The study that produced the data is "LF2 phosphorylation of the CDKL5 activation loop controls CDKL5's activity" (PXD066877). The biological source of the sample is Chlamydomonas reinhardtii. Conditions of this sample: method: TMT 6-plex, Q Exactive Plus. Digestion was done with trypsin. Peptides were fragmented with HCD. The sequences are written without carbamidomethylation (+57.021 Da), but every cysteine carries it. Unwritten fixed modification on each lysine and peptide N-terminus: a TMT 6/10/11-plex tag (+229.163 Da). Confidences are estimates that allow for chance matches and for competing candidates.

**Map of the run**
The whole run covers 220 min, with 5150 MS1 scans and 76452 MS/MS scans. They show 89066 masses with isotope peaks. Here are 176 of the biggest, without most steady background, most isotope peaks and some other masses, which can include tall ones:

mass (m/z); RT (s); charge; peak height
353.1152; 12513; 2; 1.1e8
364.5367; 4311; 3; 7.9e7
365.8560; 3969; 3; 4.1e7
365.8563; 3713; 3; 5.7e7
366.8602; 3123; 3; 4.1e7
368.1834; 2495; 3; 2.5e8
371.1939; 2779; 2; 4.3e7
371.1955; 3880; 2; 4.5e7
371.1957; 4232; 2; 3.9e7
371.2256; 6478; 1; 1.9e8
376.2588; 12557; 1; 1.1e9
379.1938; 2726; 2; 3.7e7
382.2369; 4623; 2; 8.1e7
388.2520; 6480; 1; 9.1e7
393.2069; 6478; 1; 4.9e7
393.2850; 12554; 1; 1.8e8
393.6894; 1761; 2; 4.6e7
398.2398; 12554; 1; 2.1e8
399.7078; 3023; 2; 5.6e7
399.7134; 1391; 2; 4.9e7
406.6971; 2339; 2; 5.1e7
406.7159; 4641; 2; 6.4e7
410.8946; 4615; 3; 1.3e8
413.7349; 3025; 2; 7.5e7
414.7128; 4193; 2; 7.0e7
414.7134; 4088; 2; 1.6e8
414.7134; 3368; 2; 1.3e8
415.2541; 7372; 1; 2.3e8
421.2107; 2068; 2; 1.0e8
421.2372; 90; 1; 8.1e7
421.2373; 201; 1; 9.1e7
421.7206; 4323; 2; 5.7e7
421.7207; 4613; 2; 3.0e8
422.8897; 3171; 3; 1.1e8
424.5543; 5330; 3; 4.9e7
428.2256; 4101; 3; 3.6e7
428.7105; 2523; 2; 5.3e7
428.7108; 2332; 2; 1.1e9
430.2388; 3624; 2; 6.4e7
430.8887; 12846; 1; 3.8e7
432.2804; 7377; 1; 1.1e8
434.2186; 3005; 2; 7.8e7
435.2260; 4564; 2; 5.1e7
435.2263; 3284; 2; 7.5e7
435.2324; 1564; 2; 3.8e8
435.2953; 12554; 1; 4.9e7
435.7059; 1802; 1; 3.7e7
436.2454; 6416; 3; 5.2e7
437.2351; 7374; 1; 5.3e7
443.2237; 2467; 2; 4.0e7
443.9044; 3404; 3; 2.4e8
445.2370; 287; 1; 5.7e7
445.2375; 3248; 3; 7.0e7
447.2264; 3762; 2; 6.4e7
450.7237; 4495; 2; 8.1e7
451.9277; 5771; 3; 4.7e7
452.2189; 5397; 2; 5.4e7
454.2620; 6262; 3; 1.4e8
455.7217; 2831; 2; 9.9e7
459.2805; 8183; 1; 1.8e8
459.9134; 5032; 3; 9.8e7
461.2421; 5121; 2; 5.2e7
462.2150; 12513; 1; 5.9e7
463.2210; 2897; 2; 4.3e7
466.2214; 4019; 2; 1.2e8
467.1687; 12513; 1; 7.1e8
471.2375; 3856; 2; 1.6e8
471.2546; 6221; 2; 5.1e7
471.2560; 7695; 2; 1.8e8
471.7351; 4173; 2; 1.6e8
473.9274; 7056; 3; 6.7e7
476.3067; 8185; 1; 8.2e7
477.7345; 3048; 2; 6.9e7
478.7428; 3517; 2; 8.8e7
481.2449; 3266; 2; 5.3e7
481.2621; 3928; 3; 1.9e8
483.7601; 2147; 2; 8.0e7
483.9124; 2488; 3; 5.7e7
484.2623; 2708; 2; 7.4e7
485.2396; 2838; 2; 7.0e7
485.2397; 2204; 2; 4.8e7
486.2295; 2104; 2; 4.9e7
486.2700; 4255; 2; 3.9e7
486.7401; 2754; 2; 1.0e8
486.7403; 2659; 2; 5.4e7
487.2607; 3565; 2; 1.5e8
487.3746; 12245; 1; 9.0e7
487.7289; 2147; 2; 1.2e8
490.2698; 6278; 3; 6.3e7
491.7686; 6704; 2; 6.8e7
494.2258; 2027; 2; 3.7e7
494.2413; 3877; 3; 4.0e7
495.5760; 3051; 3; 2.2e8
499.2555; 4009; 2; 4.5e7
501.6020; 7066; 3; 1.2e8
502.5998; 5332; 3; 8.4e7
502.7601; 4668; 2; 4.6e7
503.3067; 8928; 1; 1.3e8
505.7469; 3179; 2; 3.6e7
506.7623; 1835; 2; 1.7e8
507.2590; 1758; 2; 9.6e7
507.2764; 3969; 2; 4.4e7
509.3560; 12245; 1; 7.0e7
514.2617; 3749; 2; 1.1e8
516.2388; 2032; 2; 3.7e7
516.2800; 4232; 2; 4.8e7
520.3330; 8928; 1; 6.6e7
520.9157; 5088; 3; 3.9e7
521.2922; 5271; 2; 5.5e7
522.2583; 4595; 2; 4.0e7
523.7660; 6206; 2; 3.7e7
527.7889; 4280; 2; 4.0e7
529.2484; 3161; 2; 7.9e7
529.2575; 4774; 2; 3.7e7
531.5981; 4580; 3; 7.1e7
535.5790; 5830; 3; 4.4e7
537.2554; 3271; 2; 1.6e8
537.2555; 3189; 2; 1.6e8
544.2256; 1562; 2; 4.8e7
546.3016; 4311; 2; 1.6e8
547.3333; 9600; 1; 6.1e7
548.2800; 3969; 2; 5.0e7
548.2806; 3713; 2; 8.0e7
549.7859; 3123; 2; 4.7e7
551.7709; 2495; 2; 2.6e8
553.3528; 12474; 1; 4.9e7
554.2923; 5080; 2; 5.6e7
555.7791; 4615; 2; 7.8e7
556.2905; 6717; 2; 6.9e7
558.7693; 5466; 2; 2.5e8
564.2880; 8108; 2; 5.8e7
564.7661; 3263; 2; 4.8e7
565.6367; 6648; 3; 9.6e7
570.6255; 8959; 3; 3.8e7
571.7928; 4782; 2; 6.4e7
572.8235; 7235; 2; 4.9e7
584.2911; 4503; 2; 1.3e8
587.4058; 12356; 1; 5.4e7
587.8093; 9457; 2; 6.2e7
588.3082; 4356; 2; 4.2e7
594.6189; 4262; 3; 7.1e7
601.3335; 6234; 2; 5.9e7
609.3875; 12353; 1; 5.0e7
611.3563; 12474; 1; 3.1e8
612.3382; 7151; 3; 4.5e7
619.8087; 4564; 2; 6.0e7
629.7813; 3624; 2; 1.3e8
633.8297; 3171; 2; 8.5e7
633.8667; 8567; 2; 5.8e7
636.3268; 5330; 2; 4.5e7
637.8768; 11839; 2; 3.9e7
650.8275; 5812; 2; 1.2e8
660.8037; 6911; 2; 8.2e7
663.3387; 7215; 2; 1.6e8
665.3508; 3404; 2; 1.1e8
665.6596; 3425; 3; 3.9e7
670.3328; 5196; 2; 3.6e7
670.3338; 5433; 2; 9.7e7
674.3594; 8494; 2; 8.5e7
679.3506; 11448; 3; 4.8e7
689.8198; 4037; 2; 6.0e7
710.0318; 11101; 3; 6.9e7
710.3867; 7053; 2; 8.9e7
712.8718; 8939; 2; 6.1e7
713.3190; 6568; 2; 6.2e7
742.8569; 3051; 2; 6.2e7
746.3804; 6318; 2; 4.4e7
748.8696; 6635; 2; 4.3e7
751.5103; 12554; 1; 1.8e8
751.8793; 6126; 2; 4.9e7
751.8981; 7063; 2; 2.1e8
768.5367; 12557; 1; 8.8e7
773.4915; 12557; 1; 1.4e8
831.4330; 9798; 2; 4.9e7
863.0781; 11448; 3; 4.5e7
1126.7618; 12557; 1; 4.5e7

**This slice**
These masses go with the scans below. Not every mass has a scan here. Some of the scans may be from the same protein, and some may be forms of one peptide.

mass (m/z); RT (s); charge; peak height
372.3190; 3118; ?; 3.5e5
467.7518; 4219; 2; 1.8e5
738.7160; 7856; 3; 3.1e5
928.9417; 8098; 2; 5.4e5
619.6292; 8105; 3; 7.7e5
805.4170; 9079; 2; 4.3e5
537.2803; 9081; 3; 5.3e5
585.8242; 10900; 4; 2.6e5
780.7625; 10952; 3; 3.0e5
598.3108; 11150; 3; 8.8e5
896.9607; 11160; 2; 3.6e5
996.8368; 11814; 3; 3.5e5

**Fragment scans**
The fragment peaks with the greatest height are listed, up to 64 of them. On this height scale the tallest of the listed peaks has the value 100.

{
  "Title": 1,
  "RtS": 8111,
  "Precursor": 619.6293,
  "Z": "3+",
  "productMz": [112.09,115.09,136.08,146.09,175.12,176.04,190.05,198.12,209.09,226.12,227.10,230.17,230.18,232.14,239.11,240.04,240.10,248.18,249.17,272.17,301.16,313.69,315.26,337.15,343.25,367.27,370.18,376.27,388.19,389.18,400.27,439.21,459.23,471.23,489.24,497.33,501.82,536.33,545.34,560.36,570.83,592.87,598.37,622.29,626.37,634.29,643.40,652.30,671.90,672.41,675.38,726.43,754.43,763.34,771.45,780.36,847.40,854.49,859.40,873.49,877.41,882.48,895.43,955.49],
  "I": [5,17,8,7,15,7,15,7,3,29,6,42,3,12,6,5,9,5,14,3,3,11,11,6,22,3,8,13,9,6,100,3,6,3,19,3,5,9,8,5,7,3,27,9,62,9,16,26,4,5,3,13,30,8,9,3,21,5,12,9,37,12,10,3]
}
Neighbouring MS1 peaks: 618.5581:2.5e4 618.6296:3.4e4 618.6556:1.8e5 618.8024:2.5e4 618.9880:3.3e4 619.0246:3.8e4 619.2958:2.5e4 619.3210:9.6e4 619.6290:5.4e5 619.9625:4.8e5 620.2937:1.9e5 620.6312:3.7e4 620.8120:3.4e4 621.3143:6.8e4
Ion assignments: 175.12 = y1 +R, 232.14 = y2 +G, 343.25 = b1 +L, 400.27 = b2 +G, 497.33 = b3 +P, 626.37 = b4 +E, 754.43 = b5 +Q, 882.48 = b6 +Q, 301.16 = y3-98, 388.19 = y4-98, 489.24 = y5-98, 652.30 = y6-98, 780.36 = y7-98, 877.41 = y8-98, 439.21 = y8-98^2, 315.26 = a1, 598.37 = a4, 726.43 = a5, 854.49 = a6, 198.12 = QP-28 internal, 209.09 = PE-18 internal, 226.12 = QP internal, 227.10 = PE internal, 389.18 = PQY internal, 112.09 = immonium R-17, 136.08 = immonium Y, 230.17 = tag ion
Matches:
1) LGPEQQPQYTSS(+79.97)GR	65%
2) LGPEQQPQYTS(+79.97)SGR	25%

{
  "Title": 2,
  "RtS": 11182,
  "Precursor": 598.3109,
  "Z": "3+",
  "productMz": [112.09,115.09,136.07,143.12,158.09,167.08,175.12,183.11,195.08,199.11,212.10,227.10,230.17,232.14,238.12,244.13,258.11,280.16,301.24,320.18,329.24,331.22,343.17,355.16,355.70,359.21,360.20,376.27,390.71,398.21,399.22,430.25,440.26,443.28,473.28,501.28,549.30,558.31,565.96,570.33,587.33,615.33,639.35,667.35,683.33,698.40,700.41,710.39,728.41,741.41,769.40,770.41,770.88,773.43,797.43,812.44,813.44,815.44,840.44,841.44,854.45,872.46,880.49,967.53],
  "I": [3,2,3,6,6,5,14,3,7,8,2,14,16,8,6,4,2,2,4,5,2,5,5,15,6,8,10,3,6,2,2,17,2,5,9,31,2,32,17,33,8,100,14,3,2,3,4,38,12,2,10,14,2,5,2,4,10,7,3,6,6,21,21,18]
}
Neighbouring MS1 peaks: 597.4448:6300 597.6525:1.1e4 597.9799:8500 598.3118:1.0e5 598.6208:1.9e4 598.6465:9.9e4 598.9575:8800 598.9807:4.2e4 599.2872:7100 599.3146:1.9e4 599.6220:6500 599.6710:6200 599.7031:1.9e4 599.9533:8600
Ion assignments: 175.12 = y1 +R, 232.14 = y2 +G, 360.20 = y3 +Q, 473.28 = y4 +L, 570.33 = y5 +P, 359.21 = b1 +E, 430.25 = b2 +A, 501.28 = b3 +A, 615.33 = b4 +N, 728.41 = b5 +I, 815.44 = b6 +S, 872.46 = b7 +G, 158.09 = y1-17, 343.17 = y3-17, 639.35 = y6-98, 320.18 = y6-98^2, 355.70 = y7-98^2, 880.49 = y9-98, 797.43 = b6-18, 854.45 = b7-18, 331.22 = a1, 587.33 = a4, 700.41 = a5, 112.09 = immonium R-17, 230.17 = tag ion
Matches:
1) EAANISGLAS(+79.97)PLQGR	99%

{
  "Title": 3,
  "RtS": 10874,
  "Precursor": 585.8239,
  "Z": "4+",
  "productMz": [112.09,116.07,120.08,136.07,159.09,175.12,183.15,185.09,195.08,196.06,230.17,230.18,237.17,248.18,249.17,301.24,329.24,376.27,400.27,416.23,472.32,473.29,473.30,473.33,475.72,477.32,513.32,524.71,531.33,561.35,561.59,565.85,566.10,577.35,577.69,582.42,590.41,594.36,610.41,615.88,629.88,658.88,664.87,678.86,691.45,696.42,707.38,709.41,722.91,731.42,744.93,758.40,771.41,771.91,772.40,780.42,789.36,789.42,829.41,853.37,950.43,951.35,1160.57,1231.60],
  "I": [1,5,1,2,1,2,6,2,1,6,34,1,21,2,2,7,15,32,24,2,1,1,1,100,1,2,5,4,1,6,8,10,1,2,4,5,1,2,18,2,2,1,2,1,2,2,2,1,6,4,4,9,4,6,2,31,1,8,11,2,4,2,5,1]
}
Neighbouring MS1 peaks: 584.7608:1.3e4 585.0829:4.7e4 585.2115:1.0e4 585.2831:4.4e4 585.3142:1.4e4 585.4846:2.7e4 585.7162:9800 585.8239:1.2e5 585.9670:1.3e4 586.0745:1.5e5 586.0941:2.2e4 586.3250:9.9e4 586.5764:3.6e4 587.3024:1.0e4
Ion assignments: 376.27 = y1 +K, 473.33 = y2 +P, 237.17 = y2^2, 329.24 = b1 +V, 400.27 = b2 +A, 610.41 = b4 +PL, 678.86 = b11^2, 707.38 = b12^2 +G, 829.41 = b14^2 +ED, 565.85 = b9-98^2, 594.36 = b10-98^2, 629.88 = b11-98^2, 722.91 = b13-98^2, 780.42 = b14-98^2, 301.24 = a1, 582.42 = a4, 561.35 = PLPPR internal, 112.09 = immonium R-17, 230.17 = tag ion
Matches:
1) VAPLPPRTS(+79.97)GAGEDPLPK	70%
2) VAPLPPRT(+79.97)SGAGEDPLPK	25%

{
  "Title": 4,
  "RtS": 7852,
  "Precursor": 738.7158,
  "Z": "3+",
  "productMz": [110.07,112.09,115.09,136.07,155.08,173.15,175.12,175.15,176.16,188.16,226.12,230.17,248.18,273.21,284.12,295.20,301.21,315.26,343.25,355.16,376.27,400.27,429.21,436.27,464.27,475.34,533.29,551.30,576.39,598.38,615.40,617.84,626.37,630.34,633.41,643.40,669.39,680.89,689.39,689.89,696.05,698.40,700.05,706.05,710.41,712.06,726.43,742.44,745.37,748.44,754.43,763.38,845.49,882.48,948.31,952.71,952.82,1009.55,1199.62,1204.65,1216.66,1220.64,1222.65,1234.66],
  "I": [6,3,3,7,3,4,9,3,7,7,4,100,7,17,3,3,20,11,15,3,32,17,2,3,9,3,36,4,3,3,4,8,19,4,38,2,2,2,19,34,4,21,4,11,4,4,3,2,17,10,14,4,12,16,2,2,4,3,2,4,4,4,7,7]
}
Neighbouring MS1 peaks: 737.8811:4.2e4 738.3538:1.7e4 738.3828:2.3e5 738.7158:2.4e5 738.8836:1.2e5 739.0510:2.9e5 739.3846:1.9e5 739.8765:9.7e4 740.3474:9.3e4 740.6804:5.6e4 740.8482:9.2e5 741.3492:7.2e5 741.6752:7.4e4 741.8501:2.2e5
Ion assignments: 376.27 = y1 +K, 295.20 = y3^2 +GR, 343.25 = b1 +L, 400.27 = b2 +G, 626.37 = b4 +PE, 754.43 = b5 +Q, 882.48 = b6 +Q, 1009.55 = y7-98, 1234.66 = y9-98, 617.84 = y9-98^2, 315.26 = a1, 598.38 = a4, 726.43 = a5, 706.05 = prec-98^3, 284.12 = GPE internal, 355.16 = PEQ internal, 112.09 = immonium R-17, 136.07 = immonium Y, 230.17 = tag ion
Matches:
1) LGPEQQPQYTSS(+79.97)GRK	40%
2) LGPEQQPQYTS(+79.97)SGRK	30%
3) LGPEQQPQYT(+79.97)SSGRK	25%

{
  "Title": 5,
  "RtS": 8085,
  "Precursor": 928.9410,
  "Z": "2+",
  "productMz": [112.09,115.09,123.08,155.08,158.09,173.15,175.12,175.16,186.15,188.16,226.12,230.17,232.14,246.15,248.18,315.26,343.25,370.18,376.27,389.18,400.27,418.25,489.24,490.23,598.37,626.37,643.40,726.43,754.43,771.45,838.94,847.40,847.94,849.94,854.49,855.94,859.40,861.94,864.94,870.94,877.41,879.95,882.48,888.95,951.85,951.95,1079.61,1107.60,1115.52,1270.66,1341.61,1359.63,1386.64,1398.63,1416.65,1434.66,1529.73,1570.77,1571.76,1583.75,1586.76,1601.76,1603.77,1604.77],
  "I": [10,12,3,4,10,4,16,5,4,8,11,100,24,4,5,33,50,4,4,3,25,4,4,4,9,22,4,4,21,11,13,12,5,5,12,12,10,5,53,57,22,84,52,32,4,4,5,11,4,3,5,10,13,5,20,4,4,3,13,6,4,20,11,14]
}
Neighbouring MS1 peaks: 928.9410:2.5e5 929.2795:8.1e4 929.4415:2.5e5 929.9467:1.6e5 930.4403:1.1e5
Ion assignments: 175.12 = y1 +R, 232.14 = y2 +G, 343.25 = b1 +L, 400.27 = b2 +G, 626.37 = b4 +PE, 754.43 = b5 +Q, 882.48 = b6 +Q, 1107.60 = b8 +PQ, 1270.66 = b9 +Y, 158.09 = y1-17, 489.24 = y5-98, 877.41 = y8-98, 1359.63 = y12-98, 1416.65 = y13-98, 315.26 = a1, 598.37 = a4, 726.43 = a5, 854.49 = a6, 1079.61 = a8, 879.95 = prec-98^2, 155.08 = GP internal, 226.12 = QP internal, 389.18 = PQY internal, 490.23 = PQYT internal, 112.09 = immonium R-17, 230.17 = tag ion
Matches:
1) LGPEQQPQYTSS(+79.97)GR	50%
2) LGPEQQPQYT(+79.97)SSGR	25%
3) LGPEQQPQYTS(+79.97)SGR	20%

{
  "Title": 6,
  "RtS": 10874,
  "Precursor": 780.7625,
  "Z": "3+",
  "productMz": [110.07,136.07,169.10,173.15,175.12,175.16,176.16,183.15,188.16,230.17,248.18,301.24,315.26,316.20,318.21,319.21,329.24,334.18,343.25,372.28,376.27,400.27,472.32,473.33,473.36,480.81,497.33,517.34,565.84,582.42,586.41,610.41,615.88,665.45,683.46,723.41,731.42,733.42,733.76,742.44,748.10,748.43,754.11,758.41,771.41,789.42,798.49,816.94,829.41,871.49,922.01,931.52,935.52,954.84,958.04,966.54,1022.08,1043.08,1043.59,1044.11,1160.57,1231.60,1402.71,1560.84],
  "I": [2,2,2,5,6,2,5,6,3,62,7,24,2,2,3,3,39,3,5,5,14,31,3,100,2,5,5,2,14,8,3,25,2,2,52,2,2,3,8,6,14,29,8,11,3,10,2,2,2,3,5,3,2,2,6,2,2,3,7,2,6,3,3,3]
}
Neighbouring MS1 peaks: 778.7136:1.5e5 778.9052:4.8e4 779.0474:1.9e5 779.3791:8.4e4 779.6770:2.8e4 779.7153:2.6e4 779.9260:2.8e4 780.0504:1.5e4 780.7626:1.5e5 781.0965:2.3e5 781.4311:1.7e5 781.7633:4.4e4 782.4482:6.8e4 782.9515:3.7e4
Ion assignments: 376.27 = y1 +K, 473.33 = y2 +P, 586.41 = y3 +L, 683.46 = y4 +P, 798.49 = y5 +D, 329.24 = b1 +V, 400.27 = b2 +A, 497.33 = b3 +P, 610.41 = b4 +L, 480.81 = b7^2 +PPR, 829.41 = b14^2, 665.45 = y4-18, 966.54 = y7-18, 816.94 = y14-98^2, 922.01 = y16-98^2, 565.84 = b9-98^2, 301.24 = a1, 372.28 = a2, 582.42 = a4, 748.10 = prec-98^3, 169.10 = AP internal, 230.17 = tag ion, 748.43 = prec-98^3 isotope
Matches:
1) VAPLPPRTS(+79.97)GAGEDPLPK	70%
2) VAPLPPRT(+79.97)SGAGEDPLPK	25%

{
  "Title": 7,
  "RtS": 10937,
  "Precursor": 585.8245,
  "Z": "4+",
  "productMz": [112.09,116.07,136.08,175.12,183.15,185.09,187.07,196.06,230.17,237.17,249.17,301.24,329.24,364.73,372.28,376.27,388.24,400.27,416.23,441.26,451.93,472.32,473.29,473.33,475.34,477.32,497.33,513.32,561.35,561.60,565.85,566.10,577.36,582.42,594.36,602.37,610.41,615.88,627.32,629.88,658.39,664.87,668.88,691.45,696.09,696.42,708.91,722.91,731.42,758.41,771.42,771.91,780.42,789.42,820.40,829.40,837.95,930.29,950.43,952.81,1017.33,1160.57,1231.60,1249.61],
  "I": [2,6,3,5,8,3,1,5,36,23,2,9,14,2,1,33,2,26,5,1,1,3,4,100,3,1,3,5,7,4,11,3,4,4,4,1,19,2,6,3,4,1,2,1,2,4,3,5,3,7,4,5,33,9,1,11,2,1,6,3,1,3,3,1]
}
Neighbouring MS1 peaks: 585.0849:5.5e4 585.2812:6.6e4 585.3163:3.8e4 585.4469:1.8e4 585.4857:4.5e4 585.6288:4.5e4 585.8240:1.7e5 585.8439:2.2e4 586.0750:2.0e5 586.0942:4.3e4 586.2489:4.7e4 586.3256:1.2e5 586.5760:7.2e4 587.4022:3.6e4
Ion assignments: 376.27 = y1 +K, 473.33 = y2 +P, 237.17 = y2^2, 329.24 = b1 +V, 400.27 = b2 +A, 497.33 = b3 +P, 610.41 = b4 +L, 829.40 = b14^2, 565.85 = b9-98^2, 594.36 = b10-98^2, 629.88 = b11-98^2, 658.39 = b12-98^2, 722.91 = b13-98^2, 780.42 = b14-98^2, 820.40 = b14-18^2, 301.24 = a1, 372.28 = a2, 582.42 = a4, 187.07 = GE internal, 561.35 = PLPPR internal, 112.09 = immonium R-17, 230.17 = tag ion
Matches:
1) VAPLPPRTS(+79.97)GAGEDPLPK	55%
2) VAPLPPRT(+79.97)SGAGEDPLPK	40%

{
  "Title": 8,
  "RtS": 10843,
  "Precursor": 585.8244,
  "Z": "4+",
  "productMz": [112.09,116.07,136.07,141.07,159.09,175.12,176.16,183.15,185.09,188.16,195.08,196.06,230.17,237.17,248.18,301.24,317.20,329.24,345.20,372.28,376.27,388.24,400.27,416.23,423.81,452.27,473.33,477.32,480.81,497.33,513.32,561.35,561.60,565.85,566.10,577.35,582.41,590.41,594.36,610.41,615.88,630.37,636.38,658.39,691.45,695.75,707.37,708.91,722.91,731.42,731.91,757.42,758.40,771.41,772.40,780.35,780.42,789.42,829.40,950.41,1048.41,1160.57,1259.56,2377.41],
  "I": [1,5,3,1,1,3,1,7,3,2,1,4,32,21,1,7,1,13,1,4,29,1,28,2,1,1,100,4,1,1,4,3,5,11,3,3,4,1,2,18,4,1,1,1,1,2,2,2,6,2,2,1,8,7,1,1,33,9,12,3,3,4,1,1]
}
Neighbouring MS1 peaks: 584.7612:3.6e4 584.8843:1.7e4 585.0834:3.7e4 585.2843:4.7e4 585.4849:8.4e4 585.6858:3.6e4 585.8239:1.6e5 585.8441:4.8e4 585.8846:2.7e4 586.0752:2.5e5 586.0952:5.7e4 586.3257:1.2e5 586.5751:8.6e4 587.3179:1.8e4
Ion assignments: 376.27 = y1 +K, 473.33 = y2 +P, 237.17 = y2^2, 329.24 = b1 +V, 400.27 = b2 +A, 497.33 = b3 +P, 610.41 = b4 +L, 480.81 = b7^2 +PPR, 707.37 = b12^2, 829.40 = b14^2 +ED, 565.85 = b9-98^2, 594.36 = b10-98^2, 658.39 = b12-98^2, 722.91 = b13-98^2, 780.42 = b14-98^2, 301.24 = a1, 372.28 = a2, 582.41 = a4, 561.35 = PLPPR internal, 112.09 = immonium R-17, 230.17 = tag ion
Matches:
1) VAPLPPRTS(+79.97)GAGEDPLPK	60%
2) VAPLPPRT(+79.97)SGAGEDPLPK	40%

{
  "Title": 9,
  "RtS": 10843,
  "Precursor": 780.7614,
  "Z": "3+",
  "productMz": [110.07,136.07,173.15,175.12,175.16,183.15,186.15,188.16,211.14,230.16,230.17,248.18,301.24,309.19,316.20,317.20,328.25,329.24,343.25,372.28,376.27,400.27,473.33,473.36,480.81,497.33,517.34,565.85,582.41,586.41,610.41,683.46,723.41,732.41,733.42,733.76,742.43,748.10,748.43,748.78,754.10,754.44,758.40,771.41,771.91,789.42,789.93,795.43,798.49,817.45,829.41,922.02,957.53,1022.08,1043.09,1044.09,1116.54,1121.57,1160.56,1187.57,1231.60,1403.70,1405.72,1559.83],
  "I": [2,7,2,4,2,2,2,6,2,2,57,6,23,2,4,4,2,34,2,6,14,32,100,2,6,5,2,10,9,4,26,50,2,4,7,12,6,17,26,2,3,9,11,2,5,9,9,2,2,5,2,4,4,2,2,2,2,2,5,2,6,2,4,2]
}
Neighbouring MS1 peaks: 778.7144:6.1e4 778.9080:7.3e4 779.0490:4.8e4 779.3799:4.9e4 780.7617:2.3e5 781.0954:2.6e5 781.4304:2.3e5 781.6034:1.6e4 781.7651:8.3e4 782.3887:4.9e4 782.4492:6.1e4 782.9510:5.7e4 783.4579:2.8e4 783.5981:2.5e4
Ion assignments: 376.27 = y1 +K, 473.33 = y2 +P, 586.41 = y3 +L, 683.46 = y4 +P, 798.49 = y5 +D, 329.24 = b1 +V, 400.27 = b2 +A, 497.33 = b3 +P, 610.41 = b4 +L, 480.81 = b7^2 +PPR, 829.41 = b14^2, 922.02 = y16-98^2, 957.53 = y17-98^2, 565.85 = b9-98^2, 1559.83 = b14-98, 301.24 = a1, 372.28 = a2, 582.41 = a4, 748.10 = prec-98^3, 183.15 = PL-28 internal, 211.14 = PL internal, 230.17 = tag ion, 748.43 = prec-98^3 isotope
Matches:
1) VAPLPPRTS(+79.97)GAGEDPLPK	70%
2) VAPLPPRT(+79.97)SGAGEDPLPK	30%

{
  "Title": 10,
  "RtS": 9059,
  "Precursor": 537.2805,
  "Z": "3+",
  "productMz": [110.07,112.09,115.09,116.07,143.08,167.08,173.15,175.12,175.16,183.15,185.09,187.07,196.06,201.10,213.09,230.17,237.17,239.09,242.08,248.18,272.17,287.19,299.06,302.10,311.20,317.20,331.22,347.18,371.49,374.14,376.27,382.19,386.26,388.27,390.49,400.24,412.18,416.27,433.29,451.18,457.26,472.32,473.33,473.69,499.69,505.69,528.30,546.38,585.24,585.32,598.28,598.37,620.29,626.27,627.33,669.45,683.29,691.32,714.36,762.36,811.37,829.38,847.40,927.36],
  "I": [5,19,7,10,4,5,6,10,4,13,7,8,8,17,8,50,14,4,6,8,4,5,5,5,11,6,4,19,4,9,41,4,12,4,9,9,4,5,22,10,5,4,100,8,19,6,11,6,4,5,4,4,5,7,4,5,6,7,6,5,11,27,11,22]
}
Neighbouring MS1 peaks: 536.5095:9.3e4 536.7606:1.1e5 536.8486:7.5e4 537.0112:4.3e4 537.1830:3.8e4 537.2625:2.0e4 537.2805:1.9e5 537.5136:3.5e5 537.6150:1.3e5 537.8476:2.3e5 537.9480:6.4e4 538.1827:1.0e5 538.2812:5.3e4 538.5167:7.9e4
Ion assignments: 376.27 = y1 +K, 473.33 = y2 +P, 237.17 = y2^2, 528.30 = y8^2, 331.22 = b1 +T, 626.27 = b4 +S(+79.97)GA, 683.29 = b5 +G, 927.36 = b7 +ED, 400.24 = b2-98, 457.26 = b3-98, 585.32 = b5-98, 714.36 = b6-98, 829.38 = b7-98, 598.28 = a4, 302.10 = GED internal, 230.17 = tag ion
Matches:
1) TS(+79.97)GAGEDPLPK	95%

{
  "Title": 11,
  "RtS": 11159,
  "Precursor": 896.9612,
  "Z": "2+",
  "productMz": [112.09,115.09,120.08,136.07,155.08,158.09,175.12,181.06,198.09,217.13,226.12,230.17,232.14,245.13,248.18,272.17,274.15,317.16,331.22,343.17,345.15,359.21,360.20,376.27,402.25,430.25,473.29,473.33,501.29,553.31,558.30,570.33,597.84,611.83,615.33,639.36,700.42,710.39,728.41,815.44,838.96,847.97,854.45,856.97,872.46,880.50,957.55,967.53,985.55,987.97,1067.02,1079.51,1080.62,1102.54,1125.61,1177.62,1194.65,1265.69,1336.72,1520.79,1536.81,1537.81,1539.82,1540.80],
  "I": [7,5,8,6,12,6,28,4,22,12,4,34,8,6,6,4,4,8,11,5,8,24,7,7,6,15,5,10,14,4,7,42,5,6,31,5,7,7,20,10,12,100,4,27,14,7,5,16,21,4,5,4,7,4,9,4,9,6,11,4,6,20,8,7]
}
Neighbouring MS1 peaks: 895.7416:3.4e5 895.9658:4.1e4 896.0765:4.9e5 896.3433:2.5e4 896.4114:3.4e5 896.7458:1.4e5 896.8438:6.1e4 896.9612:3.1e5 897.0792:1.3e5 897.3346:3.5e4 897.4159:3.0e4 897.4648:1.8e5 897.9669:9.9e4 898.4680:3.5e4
Same neutral mass as scan 2, in a different charge state and at about the same time. Shared peaks include that scan's b4, b5, b6, b7, y1, y2, y3 and y5.
Ion assignments: 175.12 = y1 +R, 232.14 = y2 +G, 360.20 = y3 +Q, 570.33 = y5 +PL, 359.21 = b1 +E, 430.25 = b2 +A, 501.29 = b3 +A, 615.33 = b4 +N, 728.41 = b5 +I, 815.44 = b6 +S, 872.46 = b7 +G, 985.55 = b8 +L, 158.09 = y1-17, 343.17 = y3-17, 553.31 = y5-17, 639.36 = y6-98, 880.50 = y9-98, 1080.62 = y11-98, 1194.65 = y12-98, 597.84 = y12-98^2, 1265.69 = y13-98, 1336.72 = y14-98, 710.39 = b5-18, 854.45 = b7-18, 967.53 = b8-18, 1125.61 = b10-98, 331.22 = a1, 402.25 = a2, 700.42 = a5, 957.55 = a8, 847.97 = prec-98^2, 112.09 = immonium R-17, 230.17 = tag ion
Matches:
1) EAANISGLAS(+79.97)PLQGR	99%

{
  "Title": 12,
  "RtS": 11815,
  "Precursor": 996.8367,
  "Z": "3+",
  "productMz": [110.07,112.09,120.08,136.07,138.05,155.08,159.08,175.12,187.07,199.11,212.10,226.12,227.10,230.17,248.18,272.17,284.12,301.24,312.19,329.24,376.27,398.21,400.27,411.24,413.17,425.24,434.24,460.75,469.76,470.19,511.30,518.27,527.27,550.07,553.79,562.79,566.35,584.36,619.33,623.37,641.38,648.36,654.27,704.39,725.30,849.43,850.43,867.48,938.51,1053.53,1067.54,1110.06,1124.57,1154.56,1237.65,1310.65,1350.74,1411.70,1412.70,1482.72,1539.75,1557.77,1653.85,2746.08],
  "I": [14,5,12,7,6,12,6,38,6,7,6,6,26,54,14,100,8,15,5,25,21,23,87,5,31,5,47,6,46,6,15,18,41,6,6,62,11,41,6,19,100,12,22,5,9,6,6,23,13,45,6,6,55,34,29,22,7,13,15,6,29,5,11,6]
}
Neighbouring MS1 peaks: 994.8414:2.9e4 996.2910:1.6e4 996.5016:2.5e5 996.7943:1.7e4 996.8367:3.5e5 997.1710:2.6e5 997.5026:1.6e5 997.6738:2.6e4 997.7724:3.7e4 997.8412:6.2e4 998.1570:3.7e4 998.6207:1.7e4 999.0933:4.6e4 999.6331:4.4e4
Ion assignments: nothing assigned
Matches: unidentified

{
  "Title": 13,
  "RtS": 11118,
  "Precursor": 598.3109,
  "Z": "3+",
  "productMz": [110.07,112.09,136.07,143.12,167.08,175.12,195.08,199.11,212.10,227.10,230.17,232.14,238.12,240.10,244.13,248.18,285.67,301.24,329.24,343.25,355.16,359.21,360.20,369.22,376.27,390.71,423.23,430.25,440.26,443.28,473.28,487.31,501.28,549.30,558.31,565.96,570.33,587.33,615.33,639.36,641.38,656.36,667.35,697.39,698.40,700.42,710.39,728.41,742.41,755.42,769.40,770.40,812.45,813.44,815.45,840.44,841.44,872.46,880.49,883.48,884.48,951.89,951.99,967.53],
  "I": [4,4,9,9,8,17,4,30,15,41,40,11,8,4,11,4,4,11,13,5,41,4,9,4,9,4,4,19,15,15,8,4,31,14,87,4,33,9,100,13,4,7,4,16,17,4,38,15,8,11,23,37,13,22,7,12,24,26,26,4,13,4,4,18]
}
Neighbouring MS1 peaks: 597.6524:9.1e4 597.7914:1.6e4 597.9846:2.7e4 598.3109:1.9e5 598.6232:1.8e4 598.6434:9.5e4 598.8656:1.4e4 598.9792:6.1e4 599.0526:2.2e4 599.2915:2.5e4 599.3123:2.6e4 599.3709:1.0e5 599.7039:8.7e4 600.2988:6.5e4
Same precursor as scan 2. The peaks in common include that scan's b5, b6, b7, y1, y2, y3, y4 and y5.
Ion assignments: 175.12 = y1 +R, 232.14 = y2 +G, 360.20 = y3 +Q, 473.28 = y4 +L, 570.33 = y5 +P, 285.67 = y5^2, 359.21 = b1 +E, 430.25 = b2 +A, 501.28 = b3 +A, 615.33 = b4 +N, 728.41 = b5 +I, 815.45 = b6 +S, 872.46 = b7 +G, 639.36 = y6-98, 880.49 = y9-98, 967.53 = b8-18, 587.33 = a4, 700.42 = a5, 112.09 = immonium R-17, 230.17 = tag ion
Matches:
1) EAANISGLAS(+79.97)PLQGR	99%

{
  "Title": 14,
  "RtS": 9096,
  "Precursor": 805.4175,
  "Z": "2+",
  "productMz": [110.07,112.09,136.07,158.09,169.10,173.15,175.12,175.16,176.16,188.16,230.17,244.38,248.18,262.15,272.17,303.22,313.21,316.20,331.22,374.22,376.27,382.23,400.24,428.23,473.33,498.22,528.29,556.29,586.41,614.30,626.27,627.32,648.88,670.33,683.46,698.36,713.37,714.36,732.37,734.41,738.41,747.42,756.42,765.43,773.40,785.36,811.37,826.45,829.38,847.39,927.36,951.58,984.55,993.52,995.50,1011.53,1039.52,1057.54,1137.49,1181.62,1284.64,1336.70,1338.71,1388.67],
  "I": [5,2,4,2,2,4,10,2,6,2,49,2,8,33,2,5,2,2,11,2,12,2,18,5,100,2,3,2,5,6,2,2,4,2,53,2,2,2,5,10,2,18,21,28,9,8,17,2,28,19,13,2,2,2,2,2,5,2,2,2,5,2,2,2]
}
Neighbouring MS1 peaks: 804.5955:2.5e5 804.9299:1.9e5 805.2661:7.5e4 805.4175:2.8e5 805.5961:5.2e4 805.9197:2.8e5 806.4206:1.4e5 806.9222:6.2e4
Same neutral mass as scan 10, at another charge. Shared peaks include that scan's b1, b4, b7, y1, y2 and y8^2.
Ion assignments: 376.27 = y1 +K, 473.33 = y2 +P, 586.41 = y3 +L, 683.46 = y4 +P, 984.55 = y7 +GED, 528.29 = y8^2 +A, 331.22 = b1 +T, 498.22 = b2 +S(+79.97), 626.27 = b4 +GA, 927.36 = b7 +GED, 1137.49 = b9 +PL, 1181.62 = y10-98, 400.24 = b2-98, 714.36 = b6-98, 829.38 = b7-98, 1039.52 = b9-98, 303.22 = a1, 756.42 = prec-98^2, 230.17 = tag ion
Matches:
1) TS(+79.97)GAGEDPLPK	98%

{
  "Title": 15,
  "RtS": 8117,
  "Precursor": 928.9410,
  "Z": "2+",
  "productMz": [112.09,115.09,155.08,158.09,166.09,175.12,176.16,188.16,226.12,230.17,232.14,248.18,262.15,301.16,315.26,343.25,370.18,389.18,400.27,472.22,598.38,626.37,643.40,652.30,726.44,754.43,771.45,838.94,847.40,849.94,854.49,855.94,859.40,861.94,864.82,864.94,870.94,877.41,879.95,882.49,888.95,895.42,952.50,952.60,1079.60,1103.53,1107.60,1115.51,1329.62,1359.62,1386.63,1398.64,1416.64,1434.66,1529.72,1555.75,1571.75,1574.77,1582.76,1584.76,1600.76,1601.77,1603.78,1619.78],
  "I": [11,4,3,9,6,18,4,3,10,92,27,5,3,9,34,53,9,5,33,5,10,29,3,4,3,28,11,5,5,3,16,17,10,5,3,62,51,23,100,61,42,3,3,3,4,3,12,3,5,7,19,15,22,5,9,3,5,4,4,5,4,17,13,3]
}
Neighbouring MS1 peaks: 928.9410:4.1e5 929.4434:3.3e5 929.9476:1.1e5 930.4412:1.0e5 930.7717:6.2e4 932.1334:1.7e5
Ion assignments: 175.12 = y1 +R, 232.14 = y2 +G, 343.25 = b1 +L, 400.27 = b2 +G, 626.37 = b4 +PE, 754.43 = b5 +Q, 882.49 = b6 +Q, 1107.60 = b8 +PQ, 158.09 = y1-17, 301.16 = y3-98, 652.30 = y6-98, 877.41 = y8-98, 1359.62 = y12-98, 1416.64 = y13-98, 315.26 = a1, 598.38 = a4, 854.49 = a6, 1079.60 = a8, 879.95 = prec-98^2, 155.08 = GP internal, 226.12 = QP internal, 389.18 = PQY internal, 112.09 = immonium R-17, 230.17 = tag ion
Matches:
1) LGPEQQPQYTSS(+79.97)GR	85%
2) LGPEQQPQYTS(+79.97)SGR	5%
3) LGPEQQPQYT(+79.97)SSGR	5%

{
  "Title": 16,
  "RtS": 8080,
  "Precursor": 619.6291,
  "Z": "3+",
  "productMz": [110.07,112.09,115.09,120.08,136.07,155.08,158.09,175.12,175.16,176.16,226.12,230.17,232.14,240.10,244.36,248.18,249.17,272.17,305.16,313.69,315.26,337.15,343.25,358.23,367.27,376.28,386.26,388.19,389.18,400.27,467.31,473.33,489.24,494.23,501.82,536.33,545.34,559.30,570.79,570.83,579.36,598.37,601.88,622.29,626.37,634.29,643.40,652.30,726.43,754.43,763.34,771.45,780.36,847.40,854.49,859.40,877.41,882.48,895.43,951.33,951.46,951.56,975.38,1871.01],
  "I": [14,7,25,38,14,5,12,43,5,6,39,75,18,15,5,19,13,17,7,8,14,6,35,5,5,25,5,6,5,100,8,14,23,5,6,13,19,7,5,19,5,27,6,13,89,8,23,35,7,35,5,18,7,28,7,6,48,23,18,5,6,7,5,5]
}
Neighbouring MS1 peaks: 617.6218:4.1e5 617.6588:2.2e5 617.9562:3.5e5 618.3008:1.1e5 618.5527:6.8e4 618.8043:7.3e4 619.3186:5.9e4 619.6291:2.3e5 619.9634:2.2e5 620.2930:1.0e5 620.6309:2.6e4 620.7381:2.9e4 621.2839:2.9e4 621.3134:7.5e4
Ion assignments: 175.12 = y1 +R, 232.14 = y2 +G, 975.38 = y8, 343.25 = b1 +L, 400.27 = b2 +G, 626.37 = b4 +PE, 754.43 = b5 +Q, 882.48 = b6 +Q, 158.09 = y1-17, 388.19 = y4-98, 489.24 = y5-98, 652.30 = y6-98, 780.36 = y7-98, 877.41 = y8-98, 315.26 = a1, 598.37 = a4, 726.43 = a5, 854.49 = a6, 155.08 = GP internal, 226.12 = QP internal, 389.18 = PQY internal, 112.09 = immonium R-17, 136.07 = immonium Y, 230.17 = tag ion
Matches:
1) LGPEQQPQYTSS(+79.97)GR	45%
2) LGPEQQPQYTS(+79.97)SGR	40%
3) LGPEQQPQYT(+79.97)SSGR	10%

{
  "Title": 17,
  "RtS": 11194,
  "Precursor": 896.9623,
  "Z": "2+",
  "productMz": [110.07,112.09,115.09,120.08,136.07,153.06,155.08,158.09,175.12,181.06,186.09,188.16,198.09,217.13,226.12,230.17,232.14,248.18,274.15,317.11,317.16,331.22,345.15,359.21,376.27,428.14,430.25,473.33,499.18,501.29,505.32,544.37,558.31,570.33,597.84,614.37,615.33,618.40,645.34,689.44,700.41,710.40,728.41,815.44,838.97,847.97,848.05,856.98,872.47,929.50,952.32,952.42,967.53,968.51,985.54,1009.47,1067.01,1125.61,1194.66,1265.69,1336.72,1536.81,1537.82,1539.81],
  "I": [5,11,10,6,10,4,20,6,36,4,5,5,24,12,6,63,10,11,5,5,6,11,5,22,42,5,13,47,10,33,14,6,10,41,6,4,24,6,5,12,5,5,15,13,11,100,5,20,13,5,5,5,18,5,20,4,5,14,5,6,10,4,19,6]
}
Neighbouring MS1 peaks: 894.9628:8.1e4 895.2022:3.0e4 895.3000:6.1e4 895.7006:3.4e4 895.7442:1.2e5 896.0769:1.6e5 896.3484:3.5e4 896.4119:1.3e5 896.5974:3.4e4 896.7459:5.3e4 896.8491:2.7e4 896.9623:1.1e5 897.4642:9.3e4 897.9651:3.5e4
Same neutral mass as scan 2, in a different charge state and at about the same time. Shared peaks include that scan's b3, b4, b5, b6, b7, y1, y2 and y5.
Ion assignments: 175.12 = y1 +R, 232.14 = y2 +G, 570.33 = y5 +PLQ, 359.21 = b1 +E, 430.25 = b2 +A, 501.29 = b3 +A, 615.33 = b4 +N, 728.41 = b5 +I, 815.44 = b6 +S, 872.47 = b7 +G, 985.54 = b8 +L, 158.09 = y1-17, 1194.66 = y12-98, 1265.69 = y13-98, 1336.72 = y14-98, 710.40 = b5-18, 967.53 = b8-18, 1125.61 = b10-98, 331.22 = a1, 700.41 = a5, 847.97 = prec-98^2, 186.09 = AN internal, 112.09 = immonium R-17, 230.17 = tag ion
Matches:
1) EAANISGLAS(+79.97)PLQGR	99%

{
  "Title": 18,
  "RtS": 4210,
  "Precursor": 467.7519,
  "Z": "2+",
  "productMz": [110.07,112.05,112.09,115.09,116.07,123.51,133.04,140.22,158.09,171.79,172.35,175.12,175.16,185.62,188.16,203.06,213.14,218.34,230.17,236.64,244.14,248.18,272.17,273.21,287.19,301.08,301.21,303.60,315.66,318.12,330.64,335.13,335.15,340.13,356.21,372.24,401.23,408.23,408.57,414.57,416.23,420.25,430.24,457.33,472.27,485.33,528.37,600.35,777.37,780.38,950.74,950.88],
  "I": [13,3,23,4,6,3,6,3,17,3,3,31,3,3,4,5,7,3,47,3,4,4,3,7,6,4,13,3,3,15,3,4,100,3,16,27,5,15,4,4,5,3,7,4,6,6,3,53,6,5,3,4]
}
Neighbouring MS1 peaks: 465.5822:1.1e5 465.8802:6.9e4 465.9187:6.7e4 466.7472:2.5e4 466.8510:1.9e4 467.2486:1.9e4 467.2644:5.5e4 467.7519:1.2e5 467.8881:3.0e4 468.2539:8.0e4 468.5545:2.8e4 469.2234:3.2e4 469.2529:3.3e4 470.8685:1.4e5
Ion assignments: nothing assigned
Matches: not identified

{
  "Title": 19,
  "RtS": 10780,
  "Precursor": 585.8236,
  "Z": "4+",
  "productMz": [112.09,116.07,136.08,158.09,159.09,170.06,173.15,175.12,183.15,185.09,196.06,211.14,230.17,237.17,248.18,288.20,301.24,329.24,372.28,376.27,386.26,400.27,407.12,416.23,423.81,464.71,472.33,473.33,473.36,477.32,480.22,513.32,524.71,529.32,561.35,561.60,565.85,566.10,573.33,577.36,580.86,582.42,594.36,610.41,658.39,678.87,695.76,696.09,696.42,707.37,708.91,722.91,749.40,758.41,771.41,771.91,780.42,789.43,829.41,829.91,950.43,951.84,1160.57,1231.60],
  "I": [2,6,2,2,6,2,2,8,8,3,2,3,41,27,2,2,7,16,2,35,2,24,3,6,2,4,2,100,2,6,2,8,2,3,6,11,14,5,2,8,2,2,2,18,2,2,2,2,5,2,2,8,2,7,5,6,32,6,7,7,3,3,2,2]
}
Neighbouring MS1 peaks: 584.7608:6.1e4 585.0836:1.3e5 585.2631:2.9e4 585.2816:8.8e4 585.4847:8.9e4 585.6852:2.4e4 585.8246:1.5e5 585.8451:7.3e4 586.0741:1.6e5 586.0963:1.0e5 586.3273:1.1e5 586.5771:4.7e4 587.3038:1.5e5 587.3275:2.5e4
Compared with scan 10, the neutral mass is about 730.45 Da heavier. Recurring here: scan 10's y1, y2 and y2^2.
Ion assignments: 376.27 = y1 +K, 473.33 = y2 +P, 237.17 = y2^2, 329.24 = b1 +V, 400.27 = b2 +A, 610.41 = b4 +PL, 678.87 = b11^2, 707.37 = b12^2 +G, 829.41 = b14^2 +ED, 565.85 = b9-98^2, 594.36 = b10-98^2, 658.39 = b12-98^2, 722.91 = b13-98^2, 780.42 = b14-98^2, 301.24 = a1, 372.28 = a2, 582.42 = a4, 183.15 = PL-28 internal, 211.14 = PL internal, 561.35 = PLPPR internal, 112.09 = immonium R-17, 230.17 = tag ion, 829.91 = b14^2 isotope
Matches:
1) VAPLPPRTS(+79.97)GAGEDPLPK	60%
2) VAPLPPRT(+79.97)SGAGEDPLPK	35%

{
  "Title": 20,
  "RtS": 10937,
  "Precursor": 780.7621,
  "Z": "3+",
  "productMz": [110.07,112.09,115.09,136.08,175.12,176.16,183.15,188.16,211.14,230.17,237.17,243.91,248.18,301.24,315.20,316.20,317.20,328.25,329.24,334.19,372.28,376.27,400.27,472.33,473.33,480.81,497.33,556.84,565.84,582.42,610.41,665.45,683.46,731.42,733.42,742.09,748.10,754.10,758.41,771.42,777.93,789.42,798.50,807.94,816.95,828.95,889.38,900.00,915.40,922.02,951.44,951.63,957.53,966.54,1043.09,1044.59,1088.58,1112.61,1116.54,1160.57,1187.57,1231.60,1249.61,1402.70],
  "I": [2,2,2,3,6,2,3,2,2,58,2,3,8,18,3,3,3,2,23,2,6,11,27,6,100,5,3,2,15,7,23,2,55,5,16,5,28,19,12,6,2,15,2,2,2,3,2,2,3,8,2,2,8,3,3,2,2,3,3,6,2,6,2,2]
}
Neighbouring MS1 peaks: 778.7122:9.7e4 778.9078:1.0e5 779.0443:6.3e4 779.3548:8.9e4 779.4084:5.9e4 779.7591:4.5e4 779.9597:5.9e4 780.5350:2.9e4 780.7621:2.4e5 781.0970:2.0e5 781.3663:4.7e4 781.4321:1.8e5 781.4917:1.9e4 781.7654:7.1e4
Compared with scan 14, the neutral mass is about 730.44 Da heavier. Recurring here: scan 14's y1, y2 and y4.
Ion assignments: 376.27 = y1 +K, 473.33 = y2 +P, 237.17 = y2^2, 683.46 = y4 +PL, 798.50 = y5 +D, 1112.61 = y9, 329.24 = b1 +V, 400.27 = b2 +A, 497.33 = b3 +P, 610.41 = b4 +L, 480.81 = b7^2 +PPR, 665.45 = y4-18, 966.54 = y7-18, 816.95 = y14-98^2, 922.02 = y16-98^2, 957.53 = y17-98^2, 565.84 = b9-98^2, 828.95 = b15-98^2, 301.24 = a1, 372.28 = a2, 582.42 = a4, 748.10 = prec-98^3, 183.15 = PL-28 internal, 211.14 = PL internal, 112.09 = immonium R-17, 230.17 = tag ion
Matches:
1) VAPLPPRTS(+79.97)GAGEDPLPK	75%
2) VAPLPPRT(+79.97)SGAGEDPLPK	20%

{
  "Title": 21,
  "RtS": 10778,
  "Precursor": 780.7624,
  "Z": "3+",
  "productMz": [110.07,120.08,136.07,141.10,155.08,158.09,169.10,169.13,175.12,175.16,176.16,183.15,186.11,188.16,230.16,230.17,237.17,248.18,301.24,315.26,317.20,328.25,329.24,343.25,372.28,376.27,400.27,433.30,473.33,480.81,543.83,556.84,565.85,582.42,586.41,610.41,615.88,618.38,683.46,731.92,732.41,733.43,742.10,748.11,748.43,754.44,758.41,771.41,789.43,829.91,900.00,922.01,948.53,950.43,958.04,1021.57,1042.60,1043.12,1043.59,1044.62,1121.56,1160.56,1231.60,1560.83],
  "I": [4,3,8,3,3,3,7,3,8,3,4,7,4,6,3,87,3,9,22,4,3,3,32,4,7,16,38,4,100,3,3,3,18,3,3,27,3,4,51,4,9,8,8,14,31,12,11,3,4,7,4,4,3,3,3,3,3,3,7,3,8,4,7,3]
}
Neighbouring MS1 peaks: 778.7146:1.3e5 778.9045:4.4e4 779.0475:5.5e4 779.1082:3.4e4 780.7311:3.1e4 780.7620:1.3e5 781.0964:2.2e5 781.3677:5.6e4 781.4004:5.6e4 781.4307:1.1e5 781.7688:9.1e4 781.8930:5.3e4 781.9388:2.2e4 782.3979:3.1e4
Compared with scan 14, the neutral mass is about 730.44 Da heavier. Recurring here: scan 14's y1, y2, y3 and y4.
Ion assignments: 376.27 = y1 +K, 473.33 = y2 +P, 237.17 = y2^2, 586.41 = y3 +L, 683.46 = y4 +P, 329.24 = b1 +V, 400.27 = b2 +A, 610.41 = b4 +PL, 480.81 = b7^2 +PPR, 922.01 = y16-98^2, 565.85 = b9-98^2, 301.24 = a1, 372.28 = a2, 582.42 = a4, 141.10 = AP-28 internal, 169.10 = AP internal, 230.17 = tag ion
Matches:
1) VAPLPPRTS(+79.97)GAGEDPLPK	75%
2) VAPLPPRT(+79.97)SGAGEDPLPK	25%

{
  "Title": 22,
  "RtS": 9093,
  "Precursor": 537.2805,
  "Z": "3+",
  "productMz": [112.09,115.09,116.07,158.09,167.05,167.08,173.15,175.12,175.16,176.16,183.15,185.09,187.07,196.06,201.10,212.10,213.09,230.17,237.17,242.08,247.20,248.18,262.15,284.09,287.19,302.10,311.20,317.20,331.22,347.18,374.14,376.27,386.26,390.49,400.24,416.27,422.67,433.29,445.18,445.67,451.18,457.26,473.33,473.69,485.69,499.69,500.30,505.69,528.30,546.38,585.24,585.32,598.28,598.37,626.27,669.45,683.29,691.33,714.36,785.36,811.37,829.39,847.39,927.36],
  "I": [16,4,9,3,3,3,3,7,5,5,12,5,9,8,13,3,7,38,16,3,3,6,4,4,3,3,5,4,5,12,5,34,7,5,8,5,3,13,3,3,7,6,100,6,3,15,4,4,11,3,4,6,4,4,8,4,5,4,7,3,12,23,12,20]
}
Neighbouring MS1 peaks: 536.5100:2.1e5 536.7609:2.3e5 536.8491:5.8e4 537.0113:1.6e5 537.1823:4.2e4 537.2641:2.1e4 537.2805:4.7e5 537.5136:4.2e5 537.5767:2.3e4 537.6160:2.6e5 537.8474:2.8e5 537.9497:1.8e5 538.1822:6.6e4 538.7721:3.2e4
The same precursor as scan 10. The peaks in common include that scan's b1, b4, b5, b7, y1, y2, y2^2 and y8^2.
Ion assignments: 376.27 = y1 +K, 473.33 = y2 +P, 237.17 = y2^2, 528.30 = y8^2, 331.22 = b1 +T, 626.27 = b4 +S(+79.97)GA, 683.29 = b5 +G, 927.36 = b7 +ED, 400.24 = b2-98, 457.26 = b3-98, 585.32 = b5-98, 714.36 = b6-98, 829.39 = b7-98, 598.28 = a4, 185.09 = DP-28 internal, 187.07 = GE internal, 213.09 = DP internal, 284.09 = GED-18 internal, 302.10 = GED internal, 230.17 = tag ion
Matches:
1) TS(+79.97)GAGEDPLPK	98%

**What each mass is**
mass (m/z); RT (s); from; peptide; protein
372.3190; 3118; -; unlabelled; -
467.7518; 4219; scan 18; unlabelled; -
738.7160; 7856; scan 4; LGPEQQPQYTSS(+79.97)GRK (site uncertain); NACHT domain-containing protein (A0A2K3DVT0)
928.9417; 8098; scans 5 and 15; LGPEQQPQYTSS(+79.97)GR (site uncertain); NACHT domain-containing protein (A0A2K3DVT0)
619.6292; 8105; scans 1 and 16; LGPEQQPQYTSS(+79.97)GR (site uncertain); NACHT domain-containing protein (A0A2K3DVT0)
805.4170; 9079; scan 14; TS(+79.97)GAGEDPLPK; WW domain-containing protein (A0A2K3D995)
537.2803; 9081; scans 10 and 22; TS(+79.97)GAGEDPLPK; WW domain-containing protein (A0A2K3D995)
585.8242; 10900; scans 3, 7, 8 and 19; VAPLPPRTS(+79.97)GAGEDPLPK (site uncertain); WW domain-containing protein (A0A2K3D995)
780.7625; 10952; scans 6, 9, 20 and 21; VAPLPPRTS(+79.97)GAGEDPLPK (site uncertain); WW domain-containing protein (A0A2K3D995)
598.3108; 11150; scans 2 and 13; EAANISGLAS(+79.97)PLQGR; WW domain-containing protein (A0A2K3D995)
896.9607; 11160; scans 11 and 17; EAANISGLAS(+79.97)PLQGR; WW domain-containing protein (A0A2K3D995)
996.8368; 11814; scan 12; unlabelled; -

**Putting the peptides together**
- Scans 1, 4, 5, 15 and 16: 2 peptides of NACHT domain-containing protein (CHLRE_03g152550v5, A0A2K3DVT0). These scans cover residues 380-394 of its 2162 residues.
- Scans 2, 3, 6, 7, 8, 9, 10, 11, 13, 14, 17, 19, 20, 21 and 22: 3 peptides of WW domain-containing protein (CHLRE_10g421950v5, A0A2K3D995). These scans cover residues 5-22 and 45-59 of its 755 residues.